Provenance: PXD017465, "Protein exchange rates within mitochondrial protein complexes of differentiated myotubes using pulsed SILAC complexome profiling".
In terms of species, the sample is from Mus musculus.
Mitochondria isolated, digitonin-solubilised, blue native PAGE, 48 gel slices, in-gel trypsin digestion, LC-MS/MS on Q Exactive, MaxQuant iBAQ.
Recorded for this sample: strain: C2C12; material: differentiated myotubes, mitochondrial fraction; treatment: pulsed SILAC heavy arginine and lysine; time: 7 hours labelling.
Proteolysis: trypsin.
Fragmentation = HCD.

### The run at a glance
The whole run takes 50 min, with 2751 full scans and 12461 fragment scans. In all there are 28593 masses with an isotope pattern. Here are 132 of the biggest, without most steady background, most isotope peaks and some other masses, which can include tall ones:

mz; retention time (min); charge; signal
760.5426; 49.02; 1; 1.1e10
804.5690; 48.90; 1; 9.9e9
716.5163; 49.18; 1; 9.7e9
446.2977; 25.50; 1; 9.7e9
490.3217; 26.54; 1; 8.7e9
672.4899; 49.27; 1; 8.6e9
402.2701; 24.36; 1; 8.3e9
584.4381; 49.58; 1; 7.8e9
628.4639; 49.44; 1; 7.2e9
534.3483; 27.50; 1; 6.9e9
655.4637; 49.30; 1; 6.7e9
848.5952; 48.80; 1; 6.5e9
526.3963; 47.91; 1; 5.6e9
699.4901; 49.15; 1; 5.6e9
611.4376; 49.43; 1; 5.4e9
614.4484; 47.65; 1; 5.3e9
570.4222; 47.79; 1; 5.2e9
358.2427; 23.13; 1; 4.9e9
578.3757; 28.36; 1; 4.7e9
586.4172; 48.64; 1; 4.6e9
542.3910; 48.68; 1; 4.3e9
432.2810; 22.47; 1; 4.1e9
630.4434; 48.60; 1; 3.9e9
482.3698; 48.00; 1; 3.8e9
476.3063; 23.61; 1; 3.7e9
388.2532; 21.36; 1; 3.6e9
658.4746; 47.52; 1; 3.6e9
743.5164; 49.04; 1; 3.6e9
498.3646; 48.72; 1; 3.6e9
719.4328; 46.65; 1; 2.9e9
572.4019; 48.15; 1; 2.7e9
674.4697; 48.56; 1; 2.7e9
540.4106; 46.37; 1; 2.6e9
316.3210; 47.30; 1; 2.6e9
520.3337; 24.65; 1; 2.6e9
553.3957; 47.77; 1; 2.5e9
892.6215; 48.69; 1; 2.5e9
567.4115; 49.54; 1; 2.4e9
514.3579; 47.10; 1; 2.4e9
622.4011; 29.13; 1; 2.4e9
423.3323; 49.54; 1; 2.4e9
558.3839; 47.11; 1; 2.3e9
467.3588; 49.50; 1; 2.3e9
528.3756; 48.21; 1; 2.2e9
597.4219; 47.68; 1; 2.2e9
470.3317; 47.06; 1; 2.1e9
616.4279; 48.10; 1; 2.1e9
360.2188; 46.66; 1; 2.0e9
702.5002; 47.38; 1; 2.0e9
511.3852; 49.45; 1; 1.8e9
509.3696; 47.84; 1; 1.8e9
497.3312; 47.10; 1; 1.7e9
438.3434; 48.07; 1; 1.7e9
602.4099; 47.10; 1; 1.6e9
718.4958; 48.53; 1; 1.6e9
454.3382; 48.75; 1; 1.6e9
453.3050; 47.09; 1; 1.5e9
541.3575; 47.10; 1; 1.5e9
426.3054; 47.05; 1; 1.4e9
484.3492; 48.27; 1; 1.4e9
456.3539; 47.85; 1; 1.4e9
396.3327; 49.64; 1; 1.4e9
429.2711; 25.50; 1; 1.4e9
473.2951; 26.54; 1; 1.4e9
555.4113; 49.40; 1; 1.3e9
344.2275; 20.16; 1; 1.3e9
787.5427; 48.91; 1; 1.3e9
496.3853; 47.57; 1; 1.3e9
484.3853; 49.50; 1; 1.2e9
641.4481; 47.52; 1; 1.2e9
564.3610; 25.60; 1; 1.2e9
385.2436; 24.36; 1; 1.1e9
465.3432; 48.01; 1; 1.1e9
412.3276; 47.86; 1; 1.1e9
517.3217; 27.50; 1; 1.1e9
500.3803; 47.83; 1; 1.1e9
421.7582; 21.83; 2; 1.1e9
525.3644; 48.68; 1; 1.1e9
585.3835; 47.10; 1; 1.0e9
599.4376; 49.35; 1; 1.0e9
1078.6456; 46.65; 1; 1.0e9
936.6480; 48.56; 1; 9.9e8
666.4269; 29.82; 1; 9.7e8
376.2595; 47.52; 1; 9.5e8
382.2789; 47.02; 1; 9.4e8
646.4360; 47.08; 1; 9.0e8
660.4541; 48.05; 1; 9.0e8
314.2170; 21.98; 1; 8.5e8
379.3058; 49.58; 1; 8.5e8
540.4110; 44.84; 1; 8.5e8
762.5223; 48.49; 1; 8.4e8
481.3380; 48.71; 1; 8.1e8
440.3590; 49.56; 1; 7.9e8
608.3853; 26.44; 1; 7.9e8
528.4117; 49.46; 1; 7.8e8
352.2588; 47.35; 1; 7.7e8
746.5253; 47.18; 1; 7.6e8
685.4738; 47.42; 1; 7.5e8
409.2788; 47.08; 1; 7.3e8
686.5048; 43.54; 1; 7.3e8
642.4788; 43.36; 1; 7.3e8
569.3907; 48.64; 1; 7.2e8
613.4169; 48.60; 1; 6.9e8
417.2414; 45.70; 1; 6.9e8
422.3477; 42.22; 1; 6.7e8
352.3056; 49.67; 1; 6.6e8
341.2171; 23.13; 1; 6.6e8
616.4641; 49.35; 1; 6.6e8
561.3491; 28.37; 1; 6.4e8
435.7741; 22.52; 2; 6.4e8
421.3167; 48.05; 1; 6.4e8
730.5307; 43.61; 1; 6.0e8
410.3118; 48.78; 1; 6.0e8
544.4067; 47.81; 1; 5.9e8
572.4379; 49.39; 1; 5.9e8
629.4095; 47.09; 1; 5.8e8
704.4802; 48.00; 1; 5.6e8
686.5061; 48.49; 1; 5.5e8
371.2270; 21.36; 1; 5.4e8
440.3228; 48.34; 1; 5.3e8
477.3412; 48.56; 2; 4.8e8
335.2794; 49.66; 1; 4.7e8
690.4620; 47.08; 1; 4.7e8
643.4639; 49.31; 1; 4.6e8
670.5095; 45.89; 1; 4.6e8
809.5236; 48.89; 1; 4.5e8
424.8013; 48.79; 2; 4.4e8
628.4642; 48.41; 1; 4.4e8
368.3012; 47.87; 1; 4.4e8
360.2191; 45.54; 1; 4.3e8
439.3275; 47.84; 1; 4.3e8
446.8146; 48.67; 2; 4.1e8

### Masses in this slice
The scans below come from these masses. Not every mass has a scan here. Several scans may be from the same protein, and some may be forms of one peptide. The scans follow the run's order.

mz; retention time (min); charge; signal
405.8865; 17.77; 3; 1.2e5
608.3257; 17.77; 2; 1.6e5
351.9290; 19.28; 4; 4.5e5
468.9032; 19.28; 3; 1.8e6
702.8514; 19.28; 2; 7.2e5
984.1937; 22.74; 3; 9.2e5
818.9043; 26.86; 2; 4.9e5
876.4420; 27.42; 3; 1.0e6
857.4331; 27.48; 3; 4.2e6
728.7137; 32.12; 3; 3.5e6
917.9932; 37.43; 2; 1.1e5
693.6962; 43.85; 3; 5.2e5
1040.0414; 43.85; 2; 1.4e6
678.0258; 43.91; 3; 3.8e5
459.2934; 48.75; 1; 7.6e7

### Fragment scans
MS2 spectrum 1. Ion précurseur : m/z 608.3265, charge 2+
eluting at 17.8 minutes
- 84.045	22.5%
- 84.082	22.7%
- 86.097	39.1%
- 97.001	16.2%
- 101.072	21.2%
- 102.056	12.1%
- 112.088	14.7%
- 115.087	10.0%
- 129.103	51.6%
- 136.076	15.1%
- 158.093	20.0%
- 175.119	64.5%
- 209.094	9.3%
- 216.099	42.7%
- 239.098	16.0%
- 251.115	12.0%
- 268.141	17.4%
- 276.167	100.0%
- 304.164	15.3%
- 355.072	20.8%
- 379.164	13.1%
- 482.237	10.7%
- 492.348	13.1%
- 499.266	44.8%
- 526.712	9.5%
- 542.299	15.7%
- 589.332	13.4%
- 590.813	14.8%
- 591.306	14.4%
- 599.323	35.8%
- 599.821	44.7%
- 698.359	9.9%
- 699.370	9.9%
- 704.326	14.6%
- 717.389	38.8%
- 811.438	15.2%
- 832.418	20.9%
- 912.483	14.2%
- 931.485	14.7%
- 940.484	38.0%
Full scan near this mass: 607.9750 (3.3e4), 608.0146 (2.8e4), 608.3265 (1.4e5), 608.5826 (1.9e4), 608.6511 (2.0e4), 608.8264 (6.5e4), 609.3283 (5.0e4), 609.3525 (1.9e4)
Putative peptide: QRVDQALETR (prob. 99%)
Protein: Integrin alpha-7 (Itga7, Q61738)
Peak assignments: 84.05 (E-H2O immonium); 86.10 (L/I immonium); 101.07 (a_1); 102.06 (E immonium); 112.09 (R-NH3 immonium); 158.09 (y_1-NH3); 175.12 (y_1); 268.14 (b_2-NH3); 276.17 (y_2); 482.24 (b_4-NH3); 499.27 (b_4); 589.33 (y_5); 599.32 (parent-H2O^2+); 599.82 (parent-H2O^2+ 13C); 698.36 (b_6); 717.39 (y_6); 811.44 (b_7); 832.42 (y_7); 931.49 (y_8); 940.48 (b_8)

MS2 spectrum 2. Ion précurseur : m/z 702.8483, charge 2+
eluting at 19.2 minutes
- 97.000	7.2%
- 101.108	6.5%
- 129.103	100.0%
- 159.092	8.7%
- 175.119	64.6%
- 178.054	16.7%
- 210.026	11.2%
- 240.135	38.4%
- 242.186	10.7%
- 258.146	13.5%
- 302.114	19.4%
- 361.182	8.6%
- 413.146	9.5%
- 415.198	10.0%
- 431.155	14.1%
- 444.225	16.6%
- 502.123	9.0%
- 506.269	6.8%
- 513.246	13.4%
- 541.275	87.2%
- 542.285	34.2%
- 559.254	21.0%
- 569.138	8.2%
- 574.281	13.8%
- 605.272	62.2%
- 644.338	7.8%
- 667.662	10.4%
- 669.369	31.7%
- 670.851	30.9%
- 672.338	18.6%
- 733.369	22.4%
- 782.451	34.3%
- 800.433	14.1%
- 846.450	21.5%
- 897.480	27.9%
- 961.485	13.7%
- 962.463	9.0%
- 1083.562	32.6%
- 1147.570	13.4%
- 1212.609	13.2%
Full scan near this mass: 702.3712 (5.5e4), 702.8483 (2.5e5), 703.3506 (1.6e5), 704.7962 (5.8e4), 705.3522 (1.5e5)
Putative peptide: KEWDLKPM(ox)ADR (prob. 99%)
Protein: Delta-1-pyrroline-5-carboxylate dehydrogenase, mitochondrial (Aldh4a1, Q8CHT0)
Peak assignments: 101.11 (a_1); 159.09 (W immonium); 175.12 (y_1); 240.14 (b_2-H2O); 242.19 (int LK); 258.15 (b_2); 302.11 (int WD); 361.18 (y_3); 413.15 (int EWD-H2O); 415.20 (int WDL); 431.16 (int EWD); 444.23 (b_3); 541.28 (y_5-CH4SO); 542.29 (y_9-CH4SO^2+); 559.25 (b_4); 574.28 (y_9^2+); 605.27 (y_5); 644.34 (a_5); 669.37 (y_6-CH4SO); 670.85 (parent-CH4SO^2+); 672.34 (b_5); 733.37 (y_6); 782.45 (y_7-CH4SO); 800.43 (b_6); 846.45 (y_7); 897.48 (b_7); 961.49 (y_8); 1083.56 (y_9-CH4SO); 1147.57 (y_9); 1212.61 (y_10-CH4SO)

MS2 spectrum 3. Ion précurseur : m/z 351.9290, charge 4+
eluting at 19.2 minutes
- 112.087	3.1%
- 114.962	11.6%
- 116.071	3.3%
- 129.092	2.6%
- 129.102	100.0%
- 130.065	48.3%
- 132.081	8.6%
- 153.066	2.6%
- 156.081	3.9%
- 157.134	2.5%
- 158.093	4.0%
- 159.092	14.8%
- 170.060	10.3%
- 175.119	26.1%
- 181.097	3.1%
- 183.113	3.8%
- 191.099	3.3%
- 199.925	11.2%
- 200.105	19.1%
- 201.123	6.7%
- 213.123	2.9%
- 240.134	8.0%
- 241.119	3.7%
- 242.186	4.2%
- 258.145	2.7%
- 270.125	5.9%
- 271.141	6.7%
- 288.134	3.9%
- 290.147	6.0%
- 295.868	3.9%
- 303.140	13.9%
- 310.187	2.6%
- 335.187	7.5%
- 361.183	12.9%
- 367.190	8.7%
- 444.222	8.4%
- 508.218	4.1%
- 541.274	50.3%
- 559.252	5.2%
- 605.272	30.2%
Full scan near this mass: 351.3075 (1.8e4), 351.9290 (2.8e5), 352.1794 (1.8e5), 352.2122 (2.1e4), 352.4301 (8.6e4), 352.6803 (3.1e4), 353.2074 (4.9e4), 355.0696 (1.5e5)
Same neutral mass as scan 2, at another charge and at about the same time. Shared peaks include scan 2's b_2, b_3, b_4, y_1, y_3 and y_5.
Putative peptide: KEWDLKPM(ox)ADR (prob. 99%)
Protein: Delta-1-pyrroline-5-carboxylate dehydrogenase, mitochondrial (Aldh4a1, Q8CHT0)
Peak assignments: 112.09 (R-NH3 immonium); 158.09 (y_1-NH3); 159.09 (W immonium); 175.12 (y_1); 181.10 (y_3^2+); 240.13 (b_2-H2O); 241.12 (b_2-NH3); 258.15 (b_2); 271.14 (y_5-CH4SO^2+); 290.15 (y_2); 303.14 (y_5^2+); 335.19 (y_6-CH4SO^2+); 361.18 (y_3); 367.19 (y_6^2+); 444.22 (b_3); 508.22 (y_4); 541.27 (y_5-CH4SO); 559.25 (b_4); 605.27 (y_5)

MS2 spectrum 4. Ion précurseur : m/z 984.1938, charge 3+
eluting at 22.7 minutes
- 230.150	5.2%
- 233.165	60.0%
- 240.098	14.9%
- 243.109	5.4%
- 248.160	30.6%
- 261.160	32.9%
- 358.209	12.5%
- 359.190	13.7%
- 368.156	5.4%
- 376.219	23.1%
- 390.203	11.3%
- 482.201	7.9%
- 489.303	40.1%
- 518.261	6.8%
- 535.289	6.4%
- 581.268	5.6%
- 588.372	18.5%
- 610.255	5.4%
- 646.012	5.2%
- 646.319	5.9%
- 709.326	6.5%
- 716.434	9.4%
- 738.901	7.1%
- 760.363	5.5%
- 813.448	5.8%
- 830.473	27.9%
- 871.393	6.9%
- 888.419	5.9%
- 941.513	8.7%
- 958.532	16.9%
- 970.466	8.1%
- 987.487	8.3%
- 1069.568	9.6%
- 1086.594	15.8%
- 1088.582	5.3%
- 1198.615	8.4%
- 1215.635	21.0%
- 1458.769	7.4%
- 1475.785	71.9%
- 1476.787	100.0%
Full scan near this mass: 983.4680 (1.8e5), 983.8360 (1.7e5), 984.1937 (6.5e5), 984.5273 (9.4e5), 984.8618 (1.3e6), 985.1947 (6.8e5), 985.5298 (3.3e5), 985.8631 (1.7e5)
Putative peptide: FLEQQNQVLQTK(+8)WELLQQVDTSTR(+10) (prob. 50%)
Protein: Keratin, type II cytoskeletal 1 (KRT1, P04264, Homo sapiens) (or a close relative), a common contaminant, if the peptide is right
Peak assignments: 233.17 (a_2); 261.16 (b_2); 390.20 (b_3); 518.26 (b_4); 646.32 (b_5); 760.36 (b_6); 871.39 (b_7-NH3); 888.42 (b_7); 970.47 (b_8-NH3); 987.49 (b_8)

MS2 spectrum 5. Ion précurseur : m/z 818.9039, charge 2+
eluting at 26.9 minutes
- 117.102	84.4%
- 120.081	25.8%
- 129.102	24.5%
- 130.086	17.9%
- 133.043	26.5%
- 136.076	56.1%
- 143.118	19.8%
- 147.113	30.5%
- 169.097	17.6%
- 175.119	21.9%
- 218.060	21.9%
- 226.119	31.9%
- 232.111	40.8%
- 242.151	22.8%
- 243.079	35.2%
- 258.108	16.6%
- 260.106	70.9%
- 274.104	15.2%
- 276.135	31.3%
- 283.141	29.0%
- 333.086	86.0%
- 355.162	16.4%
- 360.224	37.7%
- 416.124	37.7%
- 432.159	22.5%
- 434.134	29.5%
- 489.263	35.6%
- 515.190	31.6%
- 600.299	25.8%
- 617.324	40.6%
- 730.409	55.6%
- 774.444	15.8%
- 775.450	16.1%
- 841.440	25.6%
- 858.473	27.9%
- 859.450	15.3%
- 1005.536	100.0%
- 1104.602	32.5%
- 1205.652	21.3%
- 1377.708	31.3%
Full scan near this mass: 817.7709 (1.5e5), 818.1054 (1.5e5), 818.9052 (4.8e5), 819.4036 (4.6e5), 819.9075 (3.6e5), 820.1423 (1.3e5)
Putative peptide: VC(cam)GDTVFQLQENVK (prob. 99%)
Protein: Integrin alpha-7 (Itga7, Q61738)
Peak assignments: 120.08 (F immonium); 129.10 (y_1-H2O); 130.09 (y_1-NH3); 133.04 (C(cam) immonium); 147.11 (y_1); 218.06 (int C(cam)G); 232.11 (a_2); 242.15 (int QL); 258.11 (int QE); 260.11 (b_2); 274.10 (int GDT); 276.14 (int FQ); 333.09 (int C(cam)GD); 360.22 (y_3); 432.16 (b_4); 434.13 (int C(cam)GDT); 489.26 (y_4); 515.19 (b_5-H2O); 600.30 (y_5-NH3); 617.32 (y_5); 730.41 (y_6); 841.44 (y_7-NH3); 858.47 (y_7); 1005.54 (y_8); 1104.60 (y_9); 1205.65 (y_10); 1377.71 (y_12)

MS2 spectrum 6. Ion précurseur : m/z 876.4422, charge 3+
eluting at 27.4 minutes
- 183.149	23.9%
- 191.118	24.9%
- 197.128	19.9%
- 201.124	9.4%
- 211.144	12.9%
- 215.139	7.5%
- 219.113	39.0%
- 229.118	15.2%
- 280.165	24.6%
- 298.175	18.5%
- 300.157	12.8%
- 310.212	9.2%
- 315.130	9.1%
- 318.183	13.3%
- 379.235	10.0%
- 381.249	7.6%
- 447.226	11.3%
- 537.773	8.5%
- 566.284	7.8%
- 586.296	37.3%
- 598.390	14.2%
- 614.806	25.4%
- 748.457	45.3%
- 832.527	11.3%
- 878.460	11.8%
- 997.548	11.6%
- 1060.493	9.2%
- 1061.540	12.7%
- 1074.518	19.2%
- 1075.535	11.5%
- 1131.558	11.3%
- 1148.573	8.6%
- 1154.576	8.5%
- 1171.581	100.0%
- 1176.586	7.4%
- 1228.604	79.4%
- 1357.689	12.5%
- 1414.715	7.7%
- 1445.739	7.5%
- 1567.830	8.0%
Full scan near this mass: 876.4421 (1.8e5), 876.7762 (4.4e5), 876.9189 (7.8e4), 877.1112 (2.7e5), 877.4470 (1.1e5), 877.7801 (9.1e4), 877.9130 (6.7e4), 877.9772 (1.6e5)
Putative peptide: FAVELE(cam)GEQPISVPPSTNHTVYR (prob. 20%) or FAVELEGE(cam)QPISVPPSTNHTVYR (prob. 20%)
The doubt is over which residue is modified.
Protein: Delta-1-pyrroline-5-carboxylate dehydrogenase, mitochondrial (Aldh4a1, Q8CHT0), if the peptide is right
Peak assignments (top candidate): 191.12 (a_2); 219.11 (b_2); 280.17 (int PIS-H2O); 298.18 (int PIS); 300.16 (int AVE); 315.13 (int GEQ); 318.18 (b_3); 447.23 (b_4); 537.77 (y_9^2+); 586.30 (y_10^2+); 1060.49 (b_9); 1074.52 (y_9); 1154.58 (y_10-NH3); 1171.58 (y_10); 1357.69 (b_12); 1567.83 (y_14)

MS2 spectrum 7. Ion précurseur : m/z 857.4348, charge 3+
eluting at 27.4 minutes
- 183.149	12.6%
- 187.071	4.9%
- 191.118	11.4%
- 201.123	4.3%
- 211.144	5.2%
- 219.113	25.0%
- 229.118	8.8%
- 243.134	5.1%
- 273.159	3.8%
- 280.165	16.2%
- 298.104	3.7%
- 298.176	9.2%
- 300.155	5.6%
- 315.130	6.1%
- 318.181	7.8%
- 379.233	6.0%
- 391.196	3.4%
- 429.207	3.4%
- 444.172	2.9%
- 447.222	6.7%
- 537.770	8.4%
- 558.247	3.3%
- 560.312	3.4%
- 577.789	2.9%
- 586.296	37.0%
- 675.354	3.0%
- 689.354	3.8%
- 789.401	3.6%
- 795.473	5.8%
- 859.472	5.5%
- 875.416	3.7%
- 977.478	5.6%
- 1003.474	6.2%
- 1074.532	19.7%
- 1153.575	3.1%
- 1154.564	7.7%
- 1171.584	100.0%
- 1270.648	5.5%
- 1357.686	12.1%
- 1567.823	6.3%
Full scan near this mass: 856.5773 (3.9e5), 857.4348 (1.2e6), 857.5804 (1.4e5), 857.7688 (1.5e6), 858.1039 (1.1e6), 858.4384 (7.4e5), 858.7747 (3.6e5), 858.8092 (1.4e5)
Putative peptide: FAVELEGEQPISVPPSTNHTVYR (prob. 99%)
Protein: Delta-1-pyrroline-5-carboxylate dehydrogenase, mitochondrial (Aldh4a1, Q8CHT0)
Peak assignments: 183.15 (int PI-CO); 187.07 (int EG); 191.12 (a_2); 201.12 (int IS); 211.14 (int PI); 219.11 (b_2); 229.12 (int VE); 243.13 (int EL); 280.17 (int PIS-H2O); 298.18 (int PIS); 300.16 (int AVE); 315.13 (int GEQ); 318.18 (b_3); 444.17 (int EGEQ); 447.22 (b_4); 537.77 (y_9^2+); 560.31 (b_5); 577.79 (y_10-NH3^2+); 586.30 (y_10^2+); 675.35 (y_5); 689.35 (b_6); 789.40 (y_6); 875.42 (b_8); 977.48 (y_8); 1003.47 (b_9); 1074.53 (y_9); 1153.58 (y_10-H2O); 1154.56 (y_10-NH3); 1171.58 (y_10); 1270.65 (y_11); 1357.69 (y_12); 1567.82 (y_14)

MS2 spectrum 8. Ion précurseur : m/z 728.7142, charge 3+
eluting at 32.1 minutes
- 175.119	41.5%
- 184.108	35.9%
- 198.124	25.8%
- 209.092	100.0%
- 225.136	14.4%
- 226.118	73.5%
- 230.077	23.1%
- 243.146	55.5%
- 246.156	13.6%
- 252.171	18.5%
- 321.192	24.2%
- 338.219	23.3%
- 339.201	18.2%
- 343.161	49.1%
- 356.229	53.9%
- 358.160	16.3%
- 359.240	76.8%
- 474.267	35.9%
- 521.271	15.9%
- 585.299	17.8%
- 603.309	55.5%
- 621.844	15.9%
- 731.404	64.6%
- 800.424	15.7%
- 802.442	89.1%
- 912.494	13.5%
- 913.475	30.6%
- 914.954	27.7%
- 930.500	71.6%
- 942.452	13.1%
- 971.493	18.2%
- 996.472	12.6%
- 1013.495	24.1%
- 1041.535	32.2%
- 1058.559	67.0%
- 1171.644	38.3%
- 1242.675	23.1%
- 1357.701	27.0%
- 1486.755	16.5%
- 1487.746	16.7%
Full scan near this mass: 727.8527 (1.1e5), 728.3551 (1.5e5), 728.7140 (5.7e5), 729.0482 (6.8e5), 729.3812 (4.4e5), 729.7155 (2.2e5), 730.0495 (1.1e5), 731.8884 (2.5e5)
Putative peptide: NKLNDLEDALQQAKEDLAR (prob. 99%)
Protein: Keratin, type II cytoskeletal 1 (KRT1, P04264, Homo sapiens) (or a close relative), a common contaminant
Peak assignments: 175.12 (y_1); 225.14 (b_2-H2O); 226.12 (b_2-NH3); 230.08 (int ND); 243.15 (b_2); 246.16 (y_2); 338.22 (b_3-H2O); 339.20 (b_3-NH3); 343.16 (int LND); 356.23 (b_3); 358.16 (int DLE); 359.24 (y_3); 474.27 (y_4); 521.27 (y_9-NH3^2+); 585.30 (b_5); 603.31 (y_5); 621.84 (y_11^2+); 731.40 (y_6); 800.42 (y_14^2+); 802.44 (y_7); 912.49 (y_8-H2O); 913.48 (y_8-NH3); 914.95 (y_16^2+); 930.50 (y_8); 942.45 (b_8); 971.49 (y_17^2+); 996.47 (b_9-NH3); 1013.50 (b_9); 1041.54 (y_9-NH3); 1058.56 (y_9); 1171.64 (y_10); 1242.68 (y_11); 1357.70 (y_12); 1486.76 (y_13)

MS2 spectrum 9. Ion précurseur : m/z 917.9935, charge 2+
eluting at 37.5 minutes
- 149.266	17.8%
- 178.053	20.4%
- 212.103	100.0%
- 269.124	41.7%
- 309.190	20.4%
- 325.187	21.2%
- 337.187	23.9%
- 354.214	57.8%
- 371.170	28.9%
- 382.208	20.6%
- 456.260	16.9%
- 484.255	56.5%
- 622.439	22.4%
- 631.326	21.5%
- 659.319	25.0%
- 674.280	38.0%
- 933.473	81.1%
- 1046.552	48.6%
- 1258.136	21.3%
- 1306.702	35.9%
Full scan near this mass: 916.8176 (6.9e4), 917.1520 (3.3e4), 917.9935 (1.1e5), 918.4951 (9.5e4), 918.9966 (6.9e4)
Putative peptide: (cam)-GPGLFFILPC(cam)TDSLIK (prob. 25%)
Protein: Stomatin (Stom, P54116), if the peptide is right
Peak assignments: 212.10 (b_2); 269.12 (b_3); 354.21 (a_4); 382.21 (b_4); 484.26 (int ILPC(cam)); 674.28 (int PC(cam)TDSL); 933.47 (y_8); 1046.55 (y_9); 1306.70 (y_11)

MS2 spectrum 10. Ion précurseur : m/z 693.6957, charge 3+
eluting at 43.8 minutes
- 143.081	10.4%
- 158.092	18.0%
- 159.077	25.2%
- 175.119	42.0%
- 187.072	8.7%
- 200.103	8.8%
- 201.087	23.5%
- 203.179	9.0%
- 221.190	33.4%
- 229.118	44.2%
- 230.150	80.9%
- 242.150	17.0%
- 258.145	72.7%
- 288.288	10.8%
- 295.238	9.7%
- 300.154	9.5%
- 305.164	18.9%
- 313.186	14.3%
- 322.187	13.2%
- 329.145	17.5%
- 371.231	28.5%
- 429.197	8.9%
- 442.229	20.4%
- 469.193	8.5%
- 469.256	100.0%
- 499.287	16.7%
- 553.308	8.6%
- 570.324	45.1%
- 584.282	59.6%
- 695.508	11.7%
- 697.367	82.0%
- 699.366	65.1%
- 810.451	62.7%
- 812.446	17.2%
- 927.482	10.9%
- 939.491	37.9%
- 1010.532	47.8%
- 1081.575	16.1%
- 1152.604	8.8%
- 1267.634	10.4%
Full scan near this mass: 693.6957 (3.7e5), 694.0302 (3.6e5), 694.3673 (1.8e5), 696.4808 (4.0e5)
Putative peptide: (cam)-TVIQAEIDAAAELIDFFR (prob. 90%)
Protein: Delta-1-pyrroline-5-carboxylate dehydrogenase, mitochondrial (Aldh4a1, Q8CHT0)
Peak assignments: 143.08 (int AA); 158.09 (y_1-NH3); 159.08 (b_1); 175.12 (y_1); 187.07 (int DA); 200.10 (int QA); 201.09 (int AE); 229.12 (int ID); 230.15 (a_2); 242.15 (int IQ); 258.15 (b_2); 300.15 (int IDA); 305.16 (y_2-NH3); 313.19 (int IQA); 322.19 (y_2); 329.15 (int QAE); 371.23 (b_3); 429.20 (int AEID); 442.23 (int IQAE); 469.26 (y_3); 499.29 (b_4); 570.32 (b_5); 584.28 (y_4); 697.37 (y_5); 699.37 (b_6); 810.45 (y_6); 812.45 (b_7); 927.48 (b_8); 939.49 (y_7); 1010.53 (y_8); 1081.58 (y_9); 1152.60 (y_10); 1267.63 (y_11)

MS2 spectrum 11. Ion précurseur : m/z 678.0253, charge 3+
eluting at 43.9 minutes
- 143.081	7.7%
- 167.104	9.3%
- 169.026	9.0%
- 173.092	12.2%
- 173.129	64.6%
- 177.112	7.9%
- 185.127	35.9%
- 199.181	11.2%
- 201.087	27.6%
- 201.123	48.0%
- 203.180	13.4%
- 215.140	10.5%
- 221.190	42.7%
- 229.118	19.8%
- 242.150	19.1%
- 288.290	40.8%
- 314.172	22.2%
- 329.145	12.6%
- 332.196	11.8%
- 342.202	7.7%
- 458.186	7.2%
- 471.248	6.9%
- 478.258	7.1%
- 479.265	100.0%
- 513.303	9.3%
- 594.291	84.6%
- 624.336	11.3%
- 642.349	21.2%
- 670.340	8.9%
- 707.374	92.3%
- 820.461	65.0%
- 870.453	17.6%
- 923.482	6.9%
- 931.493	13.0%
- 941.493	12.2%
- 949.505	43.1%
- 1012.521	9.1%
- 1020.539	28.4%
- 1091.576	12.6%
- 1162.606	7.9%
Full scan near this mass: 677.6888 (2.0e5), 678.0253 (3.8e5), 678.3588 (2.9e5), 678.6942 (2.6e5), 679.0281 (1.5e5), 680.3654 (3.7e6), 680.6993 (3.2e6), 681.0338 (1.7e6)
Putative peptide: TVIQAEIDAAAELIDFFR(+10) (prob. 99%)
Protein: Delta-1-pyrroline-5-carboxylate dehydrogenase, mitochondrial (Aldh4a1, Q8CHT0)
Peak assignments: 143.08 (int AA); 173.09 (int AE-CO); 173.13 (a_2); 185.13 (y_1); 201.09 (int AE); 201.12 (b_2); 229.12 (int ID); 242.15 (int IQ); 314.17 (int AEI); 329.15 (int QAE); 332.20 (y_2); 342.20 (int LID); 471.25 (int ELID); 479.27 (y_3); 513.30 (b_5); 594.29 (y_4); 624.34 (b_6-H2O); 642.35 (b_6); 707.37 (y_5); 820.46 (y_6); 870.45 (b_8); 923.48 (b_9-H2O); 931.49 (y_7-H2O); 941.49 (b_9); 949.51 (y_7); 1020.54 (y_8); 1091.58 (y_9); 1162.61 (y_10)

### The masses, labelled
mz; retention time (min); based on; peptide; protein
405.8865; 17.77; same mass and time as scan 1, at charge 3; QRVDQALETR; Itga7
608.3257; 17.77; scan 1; QRVDQALETR; Itga7
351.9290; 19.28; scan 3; KEWDLKPM(ox)ADR; Aldh4a1
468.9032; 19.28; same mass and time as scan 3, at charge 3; KEWDLKPM(ox)ADR; Aldh4a1
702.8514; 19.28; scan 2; KEWDLKPM(ox)ADR; Aldh4a1
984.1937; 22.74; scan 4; FLEQQNQVLQTK(+8)WELLQQVDTSTR(+10) (uncertain); KRT1 of Homo sapiens (or a close relative), a contaminant, if the peptide is right
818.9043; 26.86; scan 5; VC(cam)GDTVFQLQENVK; Itga7
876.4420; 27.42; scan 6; FAVELE(cam)GEQPISVPPSTNHTVYR (only a guess); Aldh4a1, if the peptide is right
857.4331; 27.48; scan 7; FAVELEGEQPISVPPSTNHTVYR; Aldh4a1
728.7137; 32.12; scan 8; NKLNDLEDALQQAKEDLAR; KRT1 of Homo sapiens (or a close relative), a contaminant
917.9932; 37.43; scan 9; (cam)-GPGLFFILPC(cam)TDSLIK (only a guess); Stom, if the peptide is right
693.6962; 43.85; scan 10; (cam)-TVIQAEIDAAAELIDFFR; Aldh4a1
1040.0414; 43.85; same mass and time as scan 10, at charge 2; (cam)-TVIQAEIDAAAELIDFFR; Aldh4a1
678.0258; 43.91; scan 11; TVIQAEIDAAAELIDFFR(+10); Aldh4a1
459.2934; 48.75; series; likely an ethoxylated polymer, one of a series 44.026 Da apart in neutral mass; -

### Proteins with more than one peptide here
- Scans 1 and 5: 2 peptides of Integrin alpha-7 (Itga7, Q61738). These scans cover residues 148-157 and 614-627 of its 1179 residues.
- Scans 2, 3, 7, 10 and 11: 3 peptides of Delta-1-pyrroline-5-carboxylate dehydrogenase, mitochondrial (Aldh4a1, Q8CHT0). These scans cover residues 113-123, 153-170 and 175-197 of its 562 residues. Scan 6 may belong here too.